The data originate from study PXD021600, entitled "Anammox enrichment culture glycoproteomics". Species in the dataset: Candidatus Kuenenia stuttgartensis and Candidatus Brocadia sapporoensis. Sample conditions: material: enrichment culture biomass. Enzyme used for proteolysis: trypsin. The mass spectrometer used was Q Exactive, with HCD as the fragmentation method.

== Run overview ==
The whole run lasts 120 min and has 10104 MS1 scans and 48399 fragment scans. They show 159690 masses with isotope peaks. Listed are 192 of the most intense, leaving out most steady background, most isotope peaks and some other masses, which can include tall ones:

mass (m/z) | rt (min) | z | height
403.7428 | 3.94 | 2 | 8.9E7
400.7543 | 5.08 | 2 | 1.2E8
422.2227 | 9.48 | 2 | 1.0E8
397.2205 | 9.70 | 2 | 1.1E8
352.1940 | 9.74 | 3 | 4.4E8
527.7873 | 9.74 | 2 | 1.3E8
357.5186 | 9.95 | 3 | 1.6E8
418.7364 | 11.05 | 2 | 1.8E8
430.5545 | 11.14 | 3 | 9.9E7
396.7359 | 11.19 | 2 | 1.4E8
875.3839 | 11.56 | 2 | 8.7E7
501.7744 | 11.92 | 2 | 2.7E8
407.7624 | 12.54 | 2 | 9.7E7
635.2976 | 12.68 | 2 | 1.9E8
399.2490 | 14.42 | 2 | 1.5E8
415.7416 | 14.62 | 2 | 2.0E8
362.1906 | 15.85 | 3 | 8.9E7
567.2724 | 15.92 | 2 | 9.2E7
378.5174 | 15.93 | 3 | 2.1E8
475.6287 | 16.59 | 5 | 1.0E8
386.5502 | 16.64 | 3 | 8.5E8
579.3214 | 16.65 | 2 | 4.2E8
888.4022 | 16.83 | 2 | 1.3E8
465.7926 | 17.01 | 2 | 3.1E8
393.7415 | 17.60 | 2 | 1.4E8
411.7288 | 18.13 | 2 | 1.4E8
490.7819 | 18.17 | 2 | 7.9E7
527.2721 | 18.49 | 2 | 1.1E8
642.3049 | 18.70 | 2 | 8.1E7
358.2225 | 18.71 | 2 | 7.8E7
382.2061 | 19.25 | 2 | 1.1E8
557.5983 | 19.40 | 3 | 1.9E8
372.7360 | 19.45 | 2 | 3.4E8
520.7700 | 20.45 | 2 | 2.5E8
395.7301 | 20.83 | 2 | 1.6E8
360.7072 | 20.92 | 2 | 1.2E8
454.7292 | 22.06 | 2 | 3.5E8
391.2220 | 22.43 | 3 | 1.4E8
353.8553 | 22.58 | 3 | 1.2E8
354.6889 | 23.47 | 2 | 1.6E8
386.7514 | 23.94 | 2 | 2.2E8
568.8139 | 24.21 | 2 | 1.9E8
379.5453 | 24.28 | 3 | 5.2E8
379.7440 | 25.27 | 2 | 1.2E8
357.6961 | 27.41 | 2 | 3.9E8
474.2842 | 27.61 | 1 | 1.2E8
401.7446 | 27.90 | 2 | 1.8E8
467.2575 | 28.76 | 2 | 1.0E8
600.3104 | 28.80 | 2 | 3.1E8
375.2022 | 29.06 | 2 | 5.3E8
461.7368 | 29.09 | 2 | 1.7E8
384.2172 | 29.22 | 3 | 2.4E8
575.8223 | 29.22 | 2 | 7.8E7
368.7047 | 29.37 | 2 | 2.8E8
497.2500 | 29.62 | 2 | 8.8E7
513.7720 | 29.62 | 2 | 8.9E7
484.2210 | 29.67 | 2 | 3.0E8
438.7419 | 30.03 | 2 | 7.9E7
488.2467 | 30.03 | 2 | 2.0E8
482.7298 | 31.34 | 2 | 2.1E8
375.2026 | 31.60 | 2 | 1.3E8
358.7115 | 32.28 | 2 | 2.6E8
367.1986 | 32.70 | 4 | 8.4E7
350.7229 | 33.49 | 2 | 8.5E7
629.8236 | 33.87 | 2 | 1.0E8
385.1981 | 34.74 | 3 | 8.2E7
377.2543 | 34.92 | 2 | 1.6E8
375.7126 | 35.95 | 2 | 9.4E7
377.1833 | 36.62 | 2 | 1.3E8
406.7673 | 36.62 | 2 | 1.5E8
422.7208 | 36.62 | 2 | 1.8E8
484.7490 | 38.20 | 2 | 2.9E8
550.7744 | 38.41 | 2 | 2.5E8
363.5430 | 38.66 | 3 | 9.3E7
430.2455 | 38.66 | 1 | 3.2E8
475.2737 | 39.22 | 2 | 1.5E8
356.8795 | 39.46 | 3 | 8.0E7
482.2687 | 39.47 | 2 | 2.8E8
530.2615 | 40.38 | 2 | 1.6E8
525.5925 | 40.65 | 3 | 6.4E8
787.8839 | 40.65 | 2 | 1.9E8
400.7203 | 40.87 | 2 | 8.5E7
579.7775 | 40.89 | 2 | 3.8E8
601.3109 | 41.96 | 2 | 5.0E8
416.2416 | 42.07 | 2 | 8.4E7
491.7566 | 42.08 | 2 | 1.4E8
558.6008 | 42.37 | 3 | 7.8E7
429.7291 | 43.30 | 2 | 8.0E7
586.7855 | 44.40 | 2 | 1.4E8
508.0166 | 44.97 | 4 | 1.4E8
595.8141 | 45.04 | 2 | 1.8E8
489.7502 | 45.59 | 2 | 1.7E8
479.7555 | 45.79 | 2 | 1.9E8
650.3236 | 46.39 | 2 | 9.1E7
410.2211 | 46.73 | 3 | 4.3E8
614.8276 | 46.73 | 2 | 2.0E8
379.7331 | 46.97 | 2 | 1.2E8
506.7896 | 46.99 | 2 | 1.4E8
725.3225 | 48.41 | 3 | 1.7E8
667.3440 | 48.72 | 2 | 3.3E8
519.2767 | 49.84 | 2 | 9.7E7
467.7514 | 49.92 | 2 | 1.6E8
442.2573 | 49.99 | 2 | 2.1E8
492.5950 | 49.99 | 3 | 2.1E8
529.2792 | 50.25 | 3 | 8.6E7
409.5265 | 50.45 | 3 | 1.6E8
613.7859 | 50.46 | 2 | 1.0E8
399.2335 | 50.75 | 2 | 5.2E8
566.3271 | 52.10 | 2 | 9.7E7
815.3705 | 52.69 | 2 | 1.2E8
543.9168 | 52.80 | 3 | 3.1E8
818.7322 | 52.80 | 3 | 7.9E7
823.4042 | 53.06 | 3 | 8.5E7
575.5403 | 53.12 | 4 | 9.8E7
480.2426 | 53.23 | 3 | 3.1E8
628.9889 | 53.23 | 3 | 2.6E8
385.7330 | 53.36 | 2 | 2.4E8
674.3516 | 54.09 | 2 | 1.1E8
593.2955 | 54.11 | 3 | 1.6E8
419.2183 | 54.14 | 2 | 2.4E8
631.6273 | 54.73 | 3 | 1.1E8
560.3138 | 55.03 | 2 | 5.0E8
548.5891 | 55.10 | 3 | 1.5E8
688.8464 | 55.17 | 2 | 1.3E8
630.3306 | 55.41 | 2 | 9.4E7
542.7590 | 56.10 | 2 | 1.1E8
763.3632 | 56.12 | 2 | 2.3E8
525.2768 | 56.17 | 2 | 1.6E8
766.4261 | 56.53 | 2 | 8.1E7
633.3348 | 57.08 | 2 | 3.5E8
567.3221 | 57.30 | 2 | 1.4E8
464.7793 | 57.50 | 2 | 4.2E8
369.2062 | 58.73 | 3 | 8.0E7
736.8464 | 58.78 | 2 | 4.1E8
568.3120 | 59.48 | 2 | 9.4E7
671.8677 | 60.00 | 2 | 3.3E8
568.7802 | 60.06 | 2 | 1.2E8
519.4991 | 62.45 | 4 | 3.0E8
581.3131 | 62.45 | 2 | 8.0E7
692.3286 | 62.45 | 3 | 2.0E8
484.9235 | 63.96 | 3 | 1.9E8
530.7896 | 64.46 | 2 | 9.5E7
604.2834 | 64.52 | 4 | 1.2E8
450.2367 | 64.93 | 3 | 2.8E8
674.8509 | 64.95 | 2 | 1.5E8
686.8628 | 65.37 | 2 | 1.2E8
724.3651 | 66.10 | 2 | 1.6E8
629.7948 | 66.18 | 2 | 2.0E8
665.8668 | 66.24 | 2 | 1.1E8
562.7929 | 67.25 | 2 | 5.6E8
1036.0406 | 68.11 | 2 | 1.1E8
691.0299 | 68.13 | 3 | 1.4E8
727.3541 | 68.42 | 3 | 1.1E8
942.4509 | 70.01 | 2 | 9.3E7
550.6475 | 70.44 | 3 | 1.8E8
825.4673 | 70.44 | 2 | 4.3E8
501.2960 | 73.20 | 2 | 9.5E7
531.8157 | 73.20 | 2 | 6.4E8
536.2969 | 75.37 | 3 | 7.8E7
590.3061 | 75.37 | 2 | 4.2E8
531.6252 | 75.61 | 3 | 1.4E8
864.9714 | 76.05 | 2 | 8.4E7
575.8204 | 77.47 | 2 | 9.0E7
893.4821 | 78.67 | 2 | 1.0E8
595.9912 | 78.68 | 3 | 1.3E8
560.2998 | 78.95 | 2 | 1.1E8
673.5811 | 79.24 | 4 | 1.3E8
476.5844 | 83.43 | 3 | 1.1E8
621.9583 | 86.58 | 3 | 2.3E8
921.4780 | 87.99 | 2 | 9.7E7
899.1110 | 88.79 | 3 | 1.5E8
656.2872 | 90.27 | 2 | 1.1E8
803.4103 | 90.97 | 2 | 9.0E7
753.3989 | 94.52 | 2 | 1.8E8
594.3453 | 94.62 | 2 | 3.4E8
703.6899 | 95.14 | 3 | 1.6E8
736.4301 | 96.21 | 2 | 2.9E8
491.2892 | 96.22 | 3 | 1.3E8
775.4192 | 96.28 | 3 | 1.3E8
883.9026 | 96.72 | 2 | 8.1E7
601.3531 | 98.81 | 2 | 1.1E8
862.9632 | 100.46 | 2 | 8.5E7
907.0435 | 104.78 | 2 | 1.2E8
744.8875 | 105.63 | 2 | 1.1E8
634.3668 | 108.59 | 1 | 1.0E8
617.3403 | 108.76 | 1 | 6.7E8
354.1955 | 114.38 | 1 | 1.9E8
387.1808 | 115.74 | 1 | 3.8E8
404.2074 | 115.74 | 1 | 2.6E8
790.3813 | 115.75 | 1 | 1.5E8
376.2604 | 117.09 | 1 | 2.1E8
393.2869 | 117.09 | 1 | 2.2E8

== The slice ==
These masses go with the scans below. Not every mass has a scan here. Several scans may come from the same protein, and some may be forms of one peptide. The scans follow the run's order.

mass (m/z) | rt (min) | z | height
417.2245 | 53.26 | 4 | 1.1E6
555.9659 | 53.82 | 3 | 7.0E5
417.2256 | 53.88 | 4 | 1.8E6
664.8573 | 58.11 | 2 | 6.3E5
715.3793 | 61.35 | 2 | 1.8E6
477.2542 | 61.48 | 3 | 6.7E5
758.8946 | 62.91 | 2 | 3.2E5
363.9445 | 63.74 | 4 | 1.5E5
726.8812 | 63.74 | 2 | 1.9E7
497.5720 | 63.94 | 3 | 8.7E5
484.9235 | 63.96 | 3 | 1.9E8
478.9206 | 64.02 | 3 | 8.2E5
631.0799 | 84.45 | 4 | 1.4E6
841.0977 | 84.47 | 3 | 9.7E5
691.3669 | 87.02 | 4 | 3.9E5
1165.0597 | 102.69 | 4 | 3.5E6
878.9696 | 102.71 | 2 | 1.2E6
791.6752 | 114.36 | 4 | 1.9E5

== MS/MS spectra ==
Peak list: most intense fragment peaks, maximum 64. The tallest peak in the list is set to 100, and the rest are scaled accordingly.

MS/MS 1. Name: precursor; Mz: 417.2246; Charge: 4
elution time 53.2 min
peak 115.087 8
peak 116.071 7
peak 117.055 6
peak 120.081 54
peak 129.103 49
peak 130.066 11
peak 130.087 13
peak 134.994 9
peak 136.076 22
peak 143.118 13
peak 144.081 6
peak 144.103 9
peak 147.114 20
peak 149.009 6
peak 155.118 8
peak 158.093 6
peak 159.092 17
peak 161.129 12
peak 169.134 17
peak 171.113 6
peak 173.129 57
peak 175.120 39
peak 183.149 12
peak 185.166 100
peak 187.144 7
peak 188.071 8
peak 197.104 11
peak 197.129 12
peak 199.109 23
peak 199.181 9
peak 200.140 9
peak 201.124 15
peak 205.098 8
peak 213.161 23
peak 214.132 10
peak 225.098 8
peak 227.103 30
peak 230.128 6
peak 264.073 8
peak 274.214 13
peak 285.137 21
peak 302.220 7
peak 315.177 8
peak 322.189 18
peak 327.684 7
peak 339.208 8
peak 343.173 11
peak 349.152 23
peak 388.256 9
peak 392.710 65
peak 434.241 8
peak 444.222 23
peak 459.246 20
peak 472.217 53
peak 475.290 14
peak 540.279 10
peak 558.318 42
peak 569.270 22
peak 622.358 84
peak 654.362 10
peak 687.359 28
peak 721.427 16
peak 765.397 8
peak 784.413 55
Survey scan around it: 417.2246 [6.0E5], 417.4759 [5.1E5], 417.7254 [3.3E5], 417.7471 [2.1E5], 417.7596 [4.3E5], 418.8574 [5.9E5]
Sequence: GREEPLTVPEVHFR [99%]
Protein: Hydrazine synthase subunit gamma (kuste2860, Q1Q0T3, Kuenenia stuttgartiensis)
Marked peaks:
ion	m/z
y6^2	392.71
y6	784.41
immonium F	120.08
b4	472.22
y4	558.32
y1	175.12
y5	687.36
a4	444.22
b5	569.27
b5^2	285.14
y3	459.25
y2	322.19
b3	343.17
b2-17	197.10
b2	214.13
a3	315.18
b7-18	765.40
y1-17	158.09
y3^2	230.13

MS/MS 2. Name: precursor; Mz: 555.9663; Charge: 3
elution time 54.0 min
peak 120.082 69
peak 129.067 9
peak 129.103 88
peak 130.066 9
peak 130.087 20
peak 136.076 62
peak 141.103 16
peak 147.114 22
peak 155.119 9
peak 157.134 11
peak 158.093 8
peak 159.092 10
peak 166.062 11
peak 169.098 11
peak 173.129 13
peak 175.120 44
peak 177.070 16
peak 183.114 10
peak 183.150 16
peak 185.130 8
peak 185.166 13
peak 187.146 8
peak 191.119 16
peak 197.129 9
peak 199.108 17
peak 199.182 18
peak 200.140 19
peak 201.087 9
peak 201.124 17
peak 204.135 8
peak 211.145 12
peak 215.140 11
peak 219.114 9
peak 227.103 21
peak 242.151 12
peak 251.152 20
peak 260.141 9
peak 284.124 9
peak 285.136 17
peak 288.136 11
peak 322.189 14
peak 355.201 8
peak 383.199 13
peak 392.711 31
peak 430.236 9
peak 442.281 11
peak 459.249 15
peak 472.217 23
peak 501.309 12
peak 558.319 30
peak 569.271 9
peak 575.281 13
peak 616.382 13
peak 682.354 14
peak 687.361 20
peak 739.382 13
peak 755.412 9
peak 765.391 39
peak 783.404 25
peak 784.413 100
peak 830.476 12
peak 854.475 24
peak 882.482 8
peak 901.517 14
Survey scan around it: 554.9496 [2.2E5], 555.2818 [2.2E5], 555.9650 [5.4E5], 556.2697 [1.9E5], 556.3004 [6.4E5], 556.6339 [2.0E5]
The same neutral mass as scan 1, at another charge. The peaks in common include scan 1's b5^2, y1, y2, y3, y4, y5, y6 and y6^2.
Sequence: GREEPLTVPEVHFR [99%]
Protein: Hydrazine synthase subunit gamma (kuste2860, Q1Q0T3, Kuenenia stuttgartiensis)
Marked peaks:
ion	m/z
y6	784.41
immonium F	120.08
y1	175.12
b7-18	765.39
y6^2	392.71
y4	558.32
b7	783.40
b4	472.22
y5	687.36
b5^2	285.14
y3	459.25
b6	682.35
y2	322.19
b7-18^2	383.20
a7	755.41
b5	569.27
y1-17	158.09

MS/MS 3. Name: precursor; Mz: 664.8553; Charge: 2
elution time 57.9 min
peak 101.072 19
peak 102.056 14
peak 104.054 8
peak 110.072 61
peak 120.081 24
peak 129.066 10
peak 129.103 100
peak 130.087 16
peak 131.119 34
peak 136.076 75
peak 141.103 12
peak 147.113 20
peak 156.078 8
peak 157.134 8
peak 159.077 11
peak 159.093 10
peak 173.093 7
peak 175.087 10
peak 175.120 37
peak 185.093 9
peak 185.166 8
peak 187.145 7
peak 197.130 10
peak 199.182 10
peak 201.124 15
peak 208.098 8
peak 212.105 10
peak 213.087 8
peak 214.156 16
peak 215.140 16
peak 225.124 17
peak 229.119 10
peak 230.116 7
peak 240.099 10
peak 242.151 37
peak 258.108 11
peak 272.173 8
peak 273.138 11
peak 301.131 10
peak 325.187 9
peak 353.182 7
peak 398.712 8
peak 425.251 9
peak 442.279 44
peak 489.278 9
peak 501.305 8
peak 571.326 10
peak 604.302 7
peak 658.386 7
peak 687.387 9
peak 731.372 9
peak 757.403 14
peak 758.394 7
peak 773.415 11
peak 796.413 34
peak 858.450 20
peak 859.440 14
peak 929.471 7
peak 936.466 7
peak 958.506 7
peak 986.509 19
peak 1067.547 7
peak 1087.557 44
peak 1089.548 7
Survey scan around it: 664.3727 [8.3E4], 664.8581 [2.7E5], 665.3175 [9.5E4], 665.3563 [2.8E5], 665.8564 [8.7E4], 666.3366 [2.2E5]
Sequence: IQTGATWEPLGR [99%]
Protein: Hydrazine synthase subunit gamma (kuste2860, Q1Q0T3, Kuenenia stuttgartiensis)
Marked peaks:
ion	m/z
y10	1087.56
y4	442.28
b2	242.15
y1	175.12
y7	858.45
immonium Q	101.07
y9	986.51
b2-17	225.12
a2	214.16
y6	757.40
immonium E	102.06
y5	571.33
int(TGA-18)	212.11
immonium W	159.09
y4-17	425.25
b3-18	325.19
int(TGA)	230.12

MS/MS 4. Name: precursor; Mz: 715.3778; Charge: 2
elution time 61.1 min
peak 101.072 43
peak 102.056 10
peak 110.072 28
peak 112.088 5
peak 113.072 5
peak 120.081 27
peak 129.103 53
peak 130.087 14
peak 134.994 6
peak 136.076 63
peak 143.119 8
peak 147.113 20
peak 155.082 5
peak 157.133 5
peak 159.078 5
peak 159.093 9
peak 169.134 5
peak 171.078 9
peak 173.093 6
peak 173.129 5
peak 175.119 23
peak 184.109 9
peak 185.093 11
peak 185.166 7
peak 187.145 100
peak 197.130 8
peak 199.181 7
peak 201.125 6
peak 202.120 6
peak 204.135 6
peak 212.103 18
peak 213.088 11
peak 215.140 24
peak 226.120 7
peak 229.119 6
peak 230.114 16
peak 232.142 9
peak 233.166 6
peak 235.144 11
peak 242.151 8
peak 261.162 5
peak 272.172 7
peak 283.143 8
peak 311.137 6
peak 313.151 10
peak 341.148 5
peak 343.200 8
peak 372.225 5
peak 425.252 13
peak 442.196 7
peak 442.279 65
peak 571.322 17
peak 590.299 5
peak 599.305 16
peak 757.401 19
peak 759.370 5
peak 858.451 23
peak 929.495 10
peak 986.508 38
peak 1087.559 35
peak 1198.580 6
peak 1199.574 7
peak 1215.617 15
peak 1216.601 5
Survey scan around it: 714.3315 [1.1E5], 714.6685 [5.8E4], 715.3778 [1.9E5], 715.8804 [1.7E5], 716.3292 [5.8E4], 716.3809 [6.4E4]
Relative to scan 3, this peptide measures about 101.04 Da heavier. The peaks in common include that scan's y1, y4, y5, y6, y7, y9 and y10. Shifted by that mass: scan 3's b2 to 343.20 (b3 here).
Sequence: TIQTGATWEPLGR [99%]
Protein: Hydrazine synthase subunit gamma (kuste2860, Q1Q0T3, Kuenenia stuttgartiensis)
Marked peaks:
ion	m/z
a2	187.15
y4	442.28
immonium Q	101.07
y9	986.51
y10	1087.56
b2	215.14
y7	858.45
y1	175.12
y6	757.40
int(QT-18)	212.10
y5	571.32
int(QT)	230.11
y11-18^2	599.31
y11	1215.62
y4-17	425.25
y8	929.50
immonium E	102.06
immonium W	159.09
y2	232.14
b3	343.20
b2-18	197.13
int(IQ)	242.15
y11-17 13C	1199.57
y11-17	1198.58
int(AT)	173.09
int(QT-28)	202.12
immonium R-17	112.09
int(AT-18)	155.08
int(TG)	159.08

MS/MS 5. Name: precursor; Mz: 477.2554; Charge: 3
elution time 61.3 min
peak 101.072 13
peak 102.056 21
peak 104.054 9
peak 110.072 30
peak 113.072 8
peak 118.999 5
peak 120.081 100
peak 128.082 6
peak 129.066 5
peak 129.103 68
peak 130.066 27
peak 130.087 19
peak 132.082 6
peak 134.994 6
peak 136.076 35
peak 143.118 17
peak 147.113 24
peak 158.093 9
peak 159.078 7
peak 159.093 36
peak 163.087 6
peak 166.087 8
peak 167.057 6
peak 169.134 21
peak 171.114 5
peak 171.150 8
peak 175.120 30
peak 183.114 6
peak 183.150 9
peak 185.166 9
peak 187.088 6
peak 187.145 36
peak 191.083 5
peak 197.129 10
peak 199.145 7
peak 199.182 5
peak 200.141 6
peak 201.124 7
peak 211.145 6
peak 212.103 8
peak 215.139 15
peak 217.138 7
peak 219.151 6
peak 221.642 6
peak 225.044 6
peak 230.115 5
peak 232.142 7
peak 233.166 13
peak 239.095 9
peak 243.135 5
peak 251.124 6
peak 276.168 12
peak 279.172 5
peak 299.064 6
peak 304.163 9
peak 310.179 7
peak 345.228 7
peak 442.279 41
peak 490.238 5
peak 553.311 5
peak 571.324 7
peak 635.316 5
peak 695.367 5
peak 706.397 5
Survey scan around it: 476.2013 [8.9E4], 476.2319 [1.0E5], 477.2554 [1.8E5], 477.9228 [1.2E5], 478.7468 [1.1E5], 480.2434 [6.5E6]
Same neutral mass as scan 4, in a different charge state and at about the same time. The peaks in common include scan 4's b2, y1, y2, y4 and y5.
Sequence: TIQTGATWEPLGR [99%]
Protein: Hydrazine synthase subunit gamma (kuste2860, Q1Q0T3, Kuenenia stuttgartiensis)
Marked peaks:
ion	m/z
y4	442.28
immonium W	159.09
a2	187.15
y1	175.12
immonium E	102.06
b2	215.14
immonium Q	101.07
b2-18	197.13
y1-17	158.09
int(TGA-18)	212.10
y5	571.32
y2	232.14
y3	345.23
y4^2	221.64
int(TGA)	230.12
y5-18	553.31

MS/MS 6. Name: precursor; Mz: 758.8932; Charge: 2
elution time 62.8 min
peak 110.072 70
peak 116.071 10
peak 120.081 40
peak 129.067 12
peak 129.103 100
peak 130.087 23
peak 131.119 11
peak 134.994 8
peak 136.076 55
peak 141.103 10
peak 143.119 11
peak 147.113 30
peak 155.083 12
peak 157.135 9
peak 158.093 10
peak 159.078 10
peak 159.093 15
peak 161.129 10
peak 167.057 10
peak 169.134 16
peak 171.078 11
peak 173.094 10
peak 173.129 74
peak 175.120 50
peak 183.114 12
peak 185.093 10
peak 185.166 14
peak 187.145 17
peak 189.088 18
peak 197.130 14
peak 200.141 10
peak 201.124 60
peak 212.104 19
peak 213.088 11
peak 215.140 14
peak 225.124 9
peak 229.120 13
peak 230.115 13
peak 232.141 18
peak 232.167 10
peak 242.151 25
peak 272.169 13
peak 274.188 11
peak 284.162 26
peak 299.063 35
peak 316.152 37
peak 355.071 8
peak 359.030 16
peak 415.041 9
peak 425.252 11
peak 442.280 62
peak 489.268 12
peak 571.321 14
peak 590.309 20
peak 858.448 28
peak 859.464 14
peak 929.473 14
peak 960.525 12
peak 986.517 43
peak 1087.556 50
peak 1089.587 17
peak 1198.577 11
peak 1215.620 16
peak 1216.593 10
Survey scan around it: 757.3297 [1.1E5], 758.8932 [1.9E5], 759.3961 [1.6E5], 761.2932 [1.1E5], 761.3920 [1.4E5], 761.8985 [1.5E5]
Compared with scan 5, this peptide measures about 87.03 Da heavier. Recurring here: that scan's y1, y2, y4 and y5.
Sequence: STIQTGATWEPLGR [99%]
Protein: Hydrazine synthase subunit gamma (kuste2860, Q1Q0T3, Kuenenia stuttgartiensis)
Marked peaks:
ion	m/z
y4	442.28
y1	175.12
y10	1087.56
y9	986.52
y7	858.45
b3-18	284.16
int(TGA-18)	212.10
b2	189.09
y2	232.14
y11	1215.62
immonium W	159.09
y5	571.32
int(TGA)	230.12
y4-17	425.25
b2-18	171.08
y11-17	1198.58
y1-17	158.09

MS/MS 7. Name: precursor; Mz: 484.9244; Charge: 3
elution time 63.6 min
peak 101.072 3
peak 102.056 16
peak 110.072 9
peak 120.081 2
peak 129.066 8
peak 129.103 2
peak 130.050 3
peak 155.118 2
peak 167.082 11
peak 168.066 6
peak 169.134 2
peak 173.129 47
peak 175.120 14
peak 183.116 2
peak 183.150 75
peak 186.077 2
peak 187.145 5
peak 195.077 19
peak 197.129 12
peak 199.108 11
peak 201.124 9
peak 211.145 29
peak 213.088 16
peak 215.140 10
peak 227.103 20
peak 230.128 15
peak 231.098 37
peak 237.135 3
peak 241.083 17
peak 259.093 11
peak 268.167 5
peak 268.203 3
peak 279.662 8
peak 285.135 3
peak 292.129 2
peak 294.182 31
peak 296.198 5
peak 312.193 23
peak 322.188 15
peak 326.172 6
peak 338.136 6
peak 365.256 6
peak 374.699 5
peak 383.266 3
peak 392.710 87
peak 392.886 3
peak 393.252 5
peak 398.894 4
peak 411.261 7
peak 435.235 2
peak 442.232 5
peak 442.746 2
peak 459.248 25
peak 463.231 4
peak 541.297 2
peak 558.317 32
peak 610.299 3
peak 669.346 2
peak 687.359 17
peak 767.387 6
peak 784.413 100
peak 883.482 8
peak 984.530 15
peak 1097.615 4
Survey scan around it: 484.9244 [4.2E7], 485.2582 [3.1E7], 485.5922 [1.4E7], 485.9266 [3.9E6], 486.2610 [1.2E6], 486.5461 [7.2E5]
Compared with scan 1, the neutral mass is about 213.12 Da lighter. Shared peaks include that scan's y1, y2, y3, y3^2, y4, y5, y6 and y6^2. Shifted by that mass: that scan's b4 to 259.09 (b2 here).
Sequence: EEPLTVPEVHFR [99%]
Protein: Hydrazine synthase subunit gamma (kuste2860, Q1Q0T3, Kuenenia stuttgartiensis)
Marked peaks:
ion	m/z
y6	784.41
y6^2	392.71
int(PL-28)	183.15
int(TV-28)	173.13
a2	231.10
y4	558.32
int(PLT-18)	294.18
int(PL)	211.15
y3	459.25
int(PLT)	312.19
int(EP)	227.10
y5	687.36
b2-18	241.08
a1	102.06
y2	322.19
y8	984.53
y3^2	230.13
y1	175.12
int(VP)	197.13
int(EP-28)	199.11
b2	259.09
int(LT)	215.14
int(TV)	201.12
immonium H	110.07
y4^2	279.66
y7	883.48
int(PLTV)	411.26
b3-18	338.14
y6-17	767.39
int(VPE)	326.17
int(LT-28)	187.15
int(PEVH)	463.23
y10^3	398.89
y9	1097.62
int(VH)	237.14
int(PEVHF)	610.30
int(HF)	285.14
int(VP-28)	169.13
b6	669.35
immonium F	120.08

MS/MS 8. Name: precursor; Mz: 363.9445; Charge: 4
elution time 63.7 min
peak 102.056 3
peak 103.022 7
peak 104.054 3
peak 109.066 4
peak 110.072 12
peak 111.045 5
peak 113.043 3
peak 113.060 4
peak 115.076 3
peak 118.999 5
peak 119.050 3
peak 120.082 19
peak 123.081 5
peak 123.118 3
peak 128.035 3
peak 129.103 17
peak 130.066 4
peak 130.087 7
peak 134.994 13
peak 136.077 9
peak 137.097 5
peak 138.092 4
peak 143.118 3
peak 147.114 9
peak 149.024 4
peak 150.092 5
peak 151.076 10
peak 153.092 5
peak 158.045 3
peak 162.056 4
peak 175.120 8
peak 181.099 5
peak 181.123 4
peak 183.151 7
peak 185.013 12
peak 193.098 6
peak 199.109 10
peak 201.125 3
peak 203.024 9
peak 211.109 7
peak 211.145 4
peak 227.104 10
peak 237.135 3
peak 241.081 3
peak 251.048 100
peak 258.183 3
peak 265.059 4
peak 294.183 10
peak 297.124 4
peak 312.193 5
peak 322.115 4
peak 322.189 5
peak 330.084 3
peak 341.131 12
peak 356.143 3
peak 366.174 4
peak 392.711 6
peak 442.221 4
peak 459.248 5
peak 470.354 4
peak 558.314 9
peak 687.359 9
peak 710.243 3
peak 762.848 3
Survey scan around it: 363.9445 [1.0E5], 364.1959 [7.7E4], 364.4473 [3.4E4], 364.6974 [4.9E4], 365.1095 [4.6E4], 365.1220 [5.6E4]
The same neutral mass as scan 7, at another charge and at about the same time. Recurring here: scan 7's y1, y2, y3, y4, y5 and y6^2.
Sequence: EEPLTVPEVHFR [99%]
Protein: Hydrazine synthase subunit gamma (kuste2860, Q1Q0T3, Kuenenia stuttgartiensis)
Marked peaks:
ion	m/z
immonium F	120.08
immonium H	110.07
y4	558.31
y5	687.36
y1	175.12
y6^2	392.71
y2	322.19
y3	459.25
y3-17	442.22
b3	356.14
a1	102.06
b2-18	241.08

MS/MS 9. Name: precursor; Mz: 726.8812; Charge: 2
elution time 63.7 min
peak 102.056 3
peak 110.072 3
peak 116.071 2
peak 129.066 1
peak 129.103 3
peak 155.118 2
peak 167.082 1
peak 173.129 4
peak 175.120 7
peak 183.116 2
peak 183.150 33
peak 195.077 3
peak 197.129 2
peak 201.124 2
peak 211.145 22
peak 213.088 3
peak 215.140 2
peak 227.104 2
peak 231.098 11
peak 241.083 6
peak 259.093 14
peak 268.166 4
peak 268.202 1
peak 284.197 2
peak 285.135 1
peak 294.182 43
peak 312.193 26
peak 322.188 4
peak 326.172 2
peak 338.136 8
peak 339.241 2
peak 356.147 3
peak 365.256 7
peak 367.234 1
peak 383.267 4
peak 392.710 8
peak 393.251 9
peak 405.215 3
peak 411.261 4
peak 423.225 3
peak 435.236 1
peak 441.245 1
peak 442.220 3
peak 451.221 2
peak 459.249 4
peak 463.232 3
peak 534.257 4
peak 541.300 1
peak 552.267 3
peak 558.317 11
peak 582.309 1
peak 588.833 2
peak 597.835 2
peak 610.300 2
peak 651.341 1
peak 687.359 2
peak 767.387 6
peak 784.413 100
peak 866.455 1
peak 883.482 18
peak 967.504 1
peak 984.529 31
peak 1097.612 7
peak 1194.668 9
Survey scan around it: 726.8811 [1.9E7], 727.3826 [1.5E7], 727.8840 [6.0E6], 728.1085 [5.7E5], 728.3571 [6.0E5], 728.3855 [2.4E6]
Same neutral mass as scan 8, in a different charge state and at about the same time. The peaks in common include that scan's b3, y1, y2, y3, y4, y5 and y6^2.
Sequence: EEPLTVPEVHFR [99%]
Protein: Hydrazine synthase subunit gamma (kuste2860, Q1Q0T3, Kuenenia stuttgartiensis)
Marked peaks:
ion	m/z
y6	784.41
int(PLT-18)	294.18
int(PL-28)	183.15
y8	984.53
int(PLT)	312.19
int(PL)	211.15
y7	883.48
b2	259.09
y4	558.32
a2	231.10
y10	1194.67
b3-18	338.14
y6^2	392.71
y1	175.12
y9	1097.61
y6-17	767.39
b2-18	241.08
y3	459.25
y2	322.19
int(PLTV)	411.26
int(TV-28)	173.13
b5-18	552.27
b3	356.15
y3-17	442.22
a1	102.06
int(PEVH)	463.23
immonium H	110.07
y5	687.36
int(VP)	197.13
int(EP)	227.10
int(PEVHF)	610.30
int(LT)	215.14
b4-18	451.22
y10-18^2	588.83
int(TV)	201.12
y10^2	597.84
int(VPE)	326.17
int(HF)	285.14
y8-17	967.50
y7-17	866.46
b6-18	651.34

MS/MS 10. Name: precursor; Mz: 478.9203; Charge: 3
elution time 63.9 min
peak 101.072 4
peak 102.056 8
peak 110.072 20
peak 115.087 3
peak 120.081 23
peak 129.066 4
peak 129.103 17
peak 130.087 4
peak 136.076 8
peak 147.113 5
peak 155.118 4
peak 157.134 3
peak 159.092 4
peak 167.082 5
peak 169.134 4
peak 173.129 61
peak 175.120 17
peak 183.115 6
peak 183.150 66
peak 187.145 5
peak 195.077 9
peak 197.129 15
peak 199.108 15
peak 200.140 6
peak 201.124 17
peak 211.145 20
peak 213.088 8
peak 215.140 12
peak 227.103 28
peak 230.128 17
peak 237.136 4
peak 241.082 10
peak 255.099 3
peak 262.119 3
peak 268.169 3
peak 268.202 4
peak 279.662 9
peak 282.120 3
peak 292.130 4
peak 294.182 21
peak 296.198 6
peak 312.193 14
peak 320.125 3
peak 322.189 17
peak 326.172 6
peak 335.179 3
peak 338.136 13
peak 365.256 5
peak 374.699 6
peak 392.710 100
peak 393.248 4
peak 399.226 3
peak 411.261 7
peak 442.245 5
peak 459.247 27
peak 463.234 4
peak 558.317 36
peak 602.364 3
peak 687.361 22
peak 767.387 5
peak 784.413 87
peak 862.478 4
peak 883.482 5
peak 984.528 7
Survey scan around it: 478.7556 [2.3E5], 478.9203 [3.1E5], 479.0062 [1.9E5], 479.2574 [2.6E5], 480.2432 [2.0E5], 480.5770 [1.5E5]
Sequence: EE[Dehydrated]PLTVPEVHFR [45%] or E[Dehydrated]EPLTVPEVHFR [45%]
Same sequence; the site is what is uncertain.
Protein: Hydrazine synthase subunit gamma (kuste2860, Q1Q0T3, Kuenenia stuttgartiensis)
Marked peaks (best match):
ion	m/z
y6^2	392.71
y6	784.41
int(PL-28)	183.15
int(TV-28)	173.13
y4	558.32
int(PE)	227.10
y3	459.25
immonium F	120.08
y5	687.36
int(PLT-18)	294.18
int(PL)	211.15
immonium H	110.07
y1	175.12
y3^2	230.13
y2	322.19
int(TV)	201.12
int(PE-28)	199.11
int(VP)	197.13
int(PLT)	312.19
b3	338.14
int(LT)	215.14
b2	241.08
y4^2	279.66
a2	213.09
a1	102.06
y8	984.53
int(PLTV)	411.26
int(VPE)	326.17
int(TV-18)	183.12
int(LT-28)	187.15
y7	883.48
y7^2	442.25
y6-17	767.39
int(VP-28)	169.13
int(VH)	237.14
int(PEVH)	463.23
y5-18^2	335.18
b3-18	320.13

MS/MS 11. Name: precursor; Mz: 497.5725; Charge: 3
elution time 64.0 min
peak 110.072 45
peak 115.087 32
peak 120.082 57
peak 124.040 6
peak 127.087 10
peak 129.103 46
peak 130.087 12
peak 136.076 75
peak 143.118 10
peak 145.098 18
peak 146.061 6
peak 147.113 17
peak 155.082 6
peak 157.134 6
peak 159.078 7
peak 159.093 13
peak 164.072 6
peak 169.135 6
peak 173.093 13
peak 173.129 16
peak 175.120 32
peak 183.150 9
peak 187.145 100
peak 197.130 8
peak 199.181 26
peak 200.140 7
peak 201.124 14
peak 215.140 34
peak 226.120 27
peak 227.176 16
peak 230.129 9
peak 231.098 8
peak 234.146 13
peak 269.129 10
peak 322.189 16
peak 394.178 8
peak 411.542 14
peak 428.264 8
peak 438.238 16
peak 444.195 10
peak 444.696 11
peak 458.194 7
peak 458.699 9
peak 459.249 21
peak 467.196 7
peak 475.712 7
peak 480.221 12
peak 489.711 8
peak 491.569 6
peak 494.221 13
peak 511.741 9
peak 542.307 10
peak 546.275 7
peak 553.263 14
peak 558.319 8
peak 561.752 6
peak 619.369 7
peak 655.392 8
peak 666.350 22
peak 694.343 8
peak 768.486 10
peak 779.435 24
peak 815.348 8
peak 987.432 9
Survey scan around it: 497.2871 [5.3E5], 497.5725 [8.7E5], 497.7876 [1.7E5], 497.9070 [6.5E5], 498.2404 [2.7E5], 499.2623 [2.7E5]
Sequence: EEPLTVPEVHFR with a calcium ion in place of two protons (+37.947 Da) (unlocalised) [40%]
Protein: Hydrazine synthase subunit gamma (kuste2860, Q1Q0T3, Kuenenia stuttgartiensis), if the peptide is right
Marked peaks:
ion	m/z
immonium F	120.08
immonium H	110.07
y1	175.12
y3	459.25
y2	322.19
y10^3	411.54
y3^2	230.13
y8^2	511.74
y4	558.32
a2	231.10
precursor-18^3	491.57

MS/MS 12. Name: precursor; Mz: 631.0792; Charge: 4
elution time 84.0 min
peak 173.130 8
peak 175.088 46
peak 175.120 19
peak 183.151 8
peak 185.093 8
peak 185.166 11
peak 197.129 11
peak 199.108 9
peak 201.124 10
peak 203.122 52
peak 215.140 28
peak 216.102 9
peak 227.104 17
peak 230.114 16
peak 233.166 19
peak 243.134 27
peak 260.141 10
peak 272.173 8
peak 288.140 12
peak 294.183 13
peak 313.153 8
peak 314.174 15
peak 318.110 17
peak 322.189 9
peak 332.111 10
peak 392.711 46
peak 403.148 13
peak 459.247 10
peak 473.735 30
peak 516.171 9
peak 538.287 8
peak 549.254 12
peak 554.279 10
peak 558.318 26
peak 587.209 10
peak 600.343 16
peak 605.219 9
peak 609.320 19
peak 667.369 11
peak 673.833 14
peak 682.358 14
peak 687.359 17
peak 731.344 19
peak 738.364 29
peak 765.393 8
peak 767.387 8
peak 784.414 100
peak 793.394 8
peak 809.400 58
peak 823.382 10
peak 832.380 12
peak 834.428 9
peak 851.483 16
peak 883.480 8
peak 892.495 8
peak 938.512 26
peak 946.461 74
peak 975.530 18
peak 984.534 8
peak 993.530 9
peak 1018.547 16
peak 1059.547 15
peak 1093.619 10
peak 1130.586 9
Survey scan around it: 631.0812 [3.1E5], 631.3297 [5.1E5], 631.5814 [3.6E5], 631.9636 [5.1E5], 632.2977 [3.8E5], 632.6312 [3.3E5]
Compared with scan 2, the neutral mass is about 855.41 Da heavier. The peaks in common include that scan's y1, y2, y3, y4, y5, y6 and y6^2.
Sequence: TGATWEPLGREEPLTVPEVHFR [90%]
Protein: Hydrazine synthase subunit gamma (kuste2860, Q1Q0T3, Kuenenia stuttgartiensis)
Marked peaks:
ion	m/z
y6	784.41
y6^2	392.71
y4	558.32
y16^2	938.51
y1	175.12
y5	687.36
b3	230.11
int(PLGREE)	682.36
y3	459.25
y2	322.19
y7	883.48
y8	984.53
y6-17	767.39
b4-18	313.15

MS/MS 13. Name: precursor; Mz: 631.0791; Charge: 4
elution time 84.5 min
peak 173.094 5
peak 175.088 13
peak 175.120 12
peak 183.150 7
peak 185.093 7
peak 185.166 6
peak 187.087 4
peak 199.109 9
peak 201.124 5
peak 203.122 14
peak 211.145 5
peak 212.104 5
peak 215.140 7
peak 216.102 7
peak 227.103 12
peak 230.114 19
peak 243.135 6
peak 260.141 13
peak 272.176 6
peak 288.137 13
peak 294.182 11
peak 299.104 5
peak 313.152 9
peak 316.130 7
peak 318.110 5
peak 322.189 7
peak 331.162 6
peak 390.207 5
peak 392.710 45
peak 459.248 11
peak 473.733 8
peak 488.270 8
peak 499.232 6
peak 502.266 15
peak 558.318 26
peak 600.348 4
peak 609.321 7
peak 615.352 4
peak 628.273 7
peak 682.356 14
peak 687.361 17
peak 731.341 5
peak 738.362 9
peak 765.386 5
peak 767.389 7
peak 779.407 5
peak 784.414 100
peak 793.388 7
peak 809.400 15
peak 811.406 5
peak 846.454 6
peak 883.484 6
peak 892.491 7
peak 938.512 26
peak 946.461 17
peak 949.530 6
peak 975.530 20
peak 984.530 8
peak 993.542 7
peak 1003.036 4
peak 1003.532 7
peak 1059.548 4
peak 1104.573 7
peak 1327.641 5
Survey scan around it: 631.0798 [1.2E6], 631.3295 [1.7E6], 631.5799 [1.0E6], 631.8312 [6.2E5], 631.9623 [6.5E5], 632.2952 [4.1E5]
Same precursor as scan 12 and at about the same time. Shared peaks include scan 12's y3, y4, y5, y6, y6^2, y7, y8 and y16^2.
Sequence: TGATWEPLGREEPLTVPEVHFR [99%]
Protein: Hydrazine synthase subunit gamma (kuste2860, Q1Q0T3, Kuenenia stuttgartiensis)
Marked peaks:
ion	m/z
y6	784.41
y6^2	392.71
y4	558.32
y16^2	938.51
b3	230.11
y5	687.36
int(PLGREE)	682.36
int(TW)	288.14
int(TW-28)	260.14
int(EP)	227.10
y1	175.12
y3	459.25
int(EP-28)	199.11
b4-18	313.15
y8	984.53
int(PL-28)	183.15
y2	322.19
int(LT)	215.14
b6-18	628.27
int(WE)	316.13
y6-17	767.39
y17^2 13C	1003.53
y7	883.48
b5-18	499.23
b4	331.16
b3-18	212.10
int(PL)	211.15
int(TV)	201.12
b15-17^2	811.41
b12	1327.64
int(AT)	173.09
y17^2	1003.04

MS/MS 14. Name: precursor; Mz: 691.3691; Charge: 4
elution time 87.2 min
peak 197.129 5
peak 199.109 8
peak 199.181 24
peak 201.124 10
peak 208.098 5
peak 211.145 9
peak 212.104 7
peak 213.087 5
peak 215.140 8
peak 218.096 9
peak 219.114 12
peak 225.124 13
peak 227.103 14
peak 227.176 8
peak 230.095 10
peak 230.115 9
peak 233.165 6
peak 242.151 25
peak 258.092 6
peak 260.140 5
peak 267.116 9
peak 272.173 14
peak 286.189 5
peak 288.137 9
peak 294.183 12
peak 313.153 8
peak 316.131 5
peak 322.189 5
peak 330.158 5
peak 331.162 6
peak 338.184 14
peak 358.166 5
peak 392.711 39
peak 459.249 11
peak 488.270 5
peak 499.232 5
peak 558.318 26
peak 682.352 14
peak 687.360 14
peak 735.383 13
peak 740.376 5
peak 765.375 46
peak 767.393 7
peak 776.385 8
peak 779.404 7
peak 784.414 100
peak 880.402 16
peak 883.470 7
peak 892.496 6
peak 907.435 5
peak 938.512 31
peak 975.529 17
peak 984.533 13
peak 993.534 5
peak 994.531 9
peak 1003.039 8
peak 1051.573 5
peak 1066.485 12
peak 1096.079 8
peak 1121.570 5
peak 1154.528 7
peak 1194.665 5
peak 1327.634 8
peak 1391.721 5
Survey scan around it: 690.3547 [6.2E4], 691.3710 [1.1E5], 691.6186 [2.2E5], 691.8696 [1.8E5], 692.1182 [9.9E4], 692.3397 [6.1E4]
Against scan 12, this peptide measures about 241.16 Da heavier. The peaks in common include that scan's y2, y3, y4, y5, y6, y6^2, y8 and y16^2.
Sequence: IQTGATWEPLGREEPLTVPEVHFR [99%]
Protein: Hydrazine synthase subunit gamma (kuste2860, Q1Q0T3, Kuenenia stuttgartiensis)
Marked peaks:
ion	m/z
y6	784.41
y6^2	392.71
y16^2	938.51
y4	558.32
b2	242.15
int(PLGREE)	682.35
int(EP)	227.10
y5	687.36
y8	984.53
b2-17	225.12
y3	459.25
int(TV)	201.12
int(QT)	230.12
int(PL)	211.15
int(TW)	288.14
int(LT)	215.14
y17^2	1003.04
int(EP-28)	199.11
b14-17^2	776.39
y18^2	1096.08
y6-17	767.39
int(QT-18)	212.10
int(TGAT)	331.16
int(VP)	197.13
int(TW-28)	260.14
int(WE)	316.13
y10	1194.67
y2	322.19
b7-18	740.38

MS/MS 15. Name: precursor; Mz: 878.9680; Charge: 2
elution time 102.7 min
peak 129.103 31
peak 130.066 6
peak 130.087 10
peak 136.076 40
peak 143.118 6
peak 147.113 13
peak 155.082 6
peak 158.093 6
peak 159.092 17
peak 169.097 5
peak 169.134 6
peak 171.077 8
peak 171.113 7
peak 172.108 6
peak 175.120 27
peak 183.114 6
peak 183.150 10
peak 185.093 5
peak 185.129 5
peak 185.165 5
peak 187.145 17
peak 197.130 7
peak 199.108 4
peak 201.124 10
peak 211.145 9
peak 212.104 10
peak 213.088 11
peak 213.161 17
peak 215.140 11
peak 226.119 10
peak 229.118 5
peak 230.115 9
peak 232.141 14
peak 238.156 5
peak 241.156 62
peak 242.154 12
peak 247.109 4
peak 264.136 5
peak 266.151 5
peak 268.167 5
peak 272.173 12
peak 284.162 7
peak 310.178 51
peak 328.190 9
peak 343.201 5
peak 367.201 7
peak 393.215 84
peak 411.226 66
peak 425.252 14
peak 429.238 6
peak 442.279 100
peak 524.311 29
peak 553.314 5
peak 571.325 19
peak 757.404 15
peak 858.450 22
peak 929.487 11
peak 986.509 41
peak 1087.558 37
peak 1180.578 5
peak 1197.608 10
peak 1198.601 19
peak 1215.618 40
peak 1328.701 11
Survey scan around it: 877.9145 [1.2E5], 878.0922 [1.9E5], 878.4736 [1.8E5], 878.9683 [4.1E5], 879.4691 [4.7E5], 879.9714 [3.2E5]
Against scan 6, this peptide measures about 240.15 Da heavier. The peaks in common include scan 6's y1, y2, y4, y5, y7, y9, y10 and y11. Moved by the same mass: that scan's b2 to 429.24 (b4 here).
Sequence: [Formyl]-VISTIQTGATWEPLGR [80%] or VIS[Formyl]TIQTGATWEPLGR [5%]
Same sequence; the site is what is uncertain.
Protein: Hydrazine synthase subunit gamma (kuste2860, Q1Q0T3, Kuenenia stuttgartiensis)
Marked peaks (best match):
ion	m/z
y4	442.28
b4-18	411.23
b2	241.16
b3-18	310.18
y9	986.51
y11	1215.62
y10	1087.56
b5-18	524.31
y1	175.12
y7	858.45
y5	571.33
y11-17	1198.60
int(TI-28)	187.15
a2	213.16
immonium W	159.09
y6	757.40
y2	232.14
y4-17	425.25
y8	929.49
y12	1328.70
int(TI)	215.14
int(PL-28)	183.15
int(QT-18)	212.10
int(IS)	201.12
y11-18	1197.61
int(PL)	211.15
int(QT)	230.12
b3	328.19
int(TI-18)	197.13
int(LG)	171.11
int(IS-18)	183.11
y1-17	158.09
b4	429.24
int(LG-28)	143.12
int(TIQ)	343.20
int(PLG)	268.17
y5-18	553.31

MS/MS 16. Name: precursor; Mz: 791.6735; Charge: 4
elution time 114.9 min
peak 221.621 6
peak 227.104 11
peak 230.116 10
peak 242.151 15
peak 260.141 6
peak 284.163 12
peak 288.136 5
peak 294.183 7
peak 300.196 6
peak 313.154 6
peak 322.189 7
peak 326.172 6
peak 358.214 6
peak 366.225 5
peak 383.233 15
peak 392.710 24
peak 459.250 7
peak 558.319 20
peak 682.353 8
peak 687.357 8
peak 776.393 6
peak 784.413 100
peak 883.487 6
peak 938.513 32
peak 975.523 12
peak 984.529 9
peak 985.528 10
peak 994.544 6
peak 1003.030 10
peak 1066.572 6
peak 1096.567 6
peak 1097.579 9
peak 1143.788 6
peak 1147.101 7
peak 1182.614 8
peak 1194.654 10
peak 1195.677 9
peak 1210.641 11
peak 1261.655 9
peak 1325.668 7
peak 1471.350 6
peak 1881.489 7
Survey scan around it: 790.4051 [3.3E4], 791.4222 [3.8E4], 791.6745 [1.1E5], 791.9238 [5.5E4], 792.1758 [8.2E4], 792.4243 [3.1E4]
Sequence: VISTIQTGATWEPLGREEPLTVPEVHFR with an M+1 precursor [45%] or VISTIQ[Deamidated]TGATWEPLGREEPLTVPEVHFR [15%]
Protein: Hydrazine synthase subunit gamma (kuste2860, Q1Q0T3, Kuenenia stuttgartiensis), if the peptide is right
Marked peaks (best match):
ion	m/z
y6	784.41
y16^2	938.51
y6^2	392.71
y4	558.32
b4-18	383.23
int(IQ)	242.15
y21^2	1210.64
int(EP)	227.10
y10	1194.65
y17^2	1003.03
y8 13C	985.53
int(QT)	230.12
y8	984.53
y5	687.36
int(PLGREE)	682.35
y2	322.19
y3	459.25
int(VPE)	326.17
y7	883.49
int(TW-28)	260.14
b3	300.20
int(TW)	288.14

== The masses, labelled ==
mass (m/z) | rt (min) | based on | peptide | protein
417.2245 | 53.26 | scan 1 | GREEPLTVPEVHFR | kuste2860
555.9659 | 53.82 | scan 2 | GREEPLTVPEVHFR | kuste2860
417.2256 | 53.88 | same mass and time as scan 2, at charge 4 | GREEPLTVPEVHFR | kuste2860
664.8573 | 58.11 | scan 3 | IQTGATWEPLGR | kuste2860
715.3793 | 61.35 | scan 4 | TIQTGATWEPLGR | kuste2860
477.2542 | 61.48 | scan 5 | TIQTGATWEPLGR | kuste2860
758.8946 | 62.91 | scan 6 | STIQTGATWEPLGR | kuste2860
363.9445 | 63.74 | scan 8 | EEPLTVPEVHFR | kuste2860
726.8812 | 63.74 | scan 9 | EEPLTVPEVHFR | kuste2860
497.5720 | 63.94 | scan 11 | EEPLTVPEVHFR plus a calcium ion in place of two protons (+37.947 Da), site not determined (only a guess) | kuste2860, if the peptide is right
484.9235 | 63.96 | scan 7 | EEPLTVPEVHFR | kuste2860
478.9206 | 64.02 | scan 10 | EE[Dehydrated]PLTVPEVHFR (site uncertain) | kuste2860
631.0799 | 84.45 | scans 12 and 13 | TGATWEPLGREEPLTVPEVHFR | kuste2860
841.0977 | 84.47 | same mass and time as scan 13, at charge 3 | TGATWEPLGREEPLTVPEVHFR | kuste2860
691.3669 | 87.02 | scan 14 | IQTGATWEPLGREEPLTVPEVHFR | kuste2860
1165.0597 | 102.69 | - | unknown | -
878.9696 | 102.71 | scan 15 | [Formyl]-VISTIQTGATWEPLGR (site uncertain) | kuste2860
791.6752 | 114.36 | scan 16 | VISTIQTGATWEPLGREEPLTVPEVHFR with an M+1 precursor (only a guess) | kuste2860, if the peptide is right

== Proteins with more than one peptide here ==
- Scans 1, 2, 3, 4, 5, 6, 7, 8, 9, 10, 12, 13, 14 and 15: 8 peptides of Hydrazine synthase subunit gamma (kuste2860, Q1Q0T3, Kuenenia stuttgartiensis). These scans cover residues 44-71 of its 353 residues. Scans 11 and 16 may belong here too.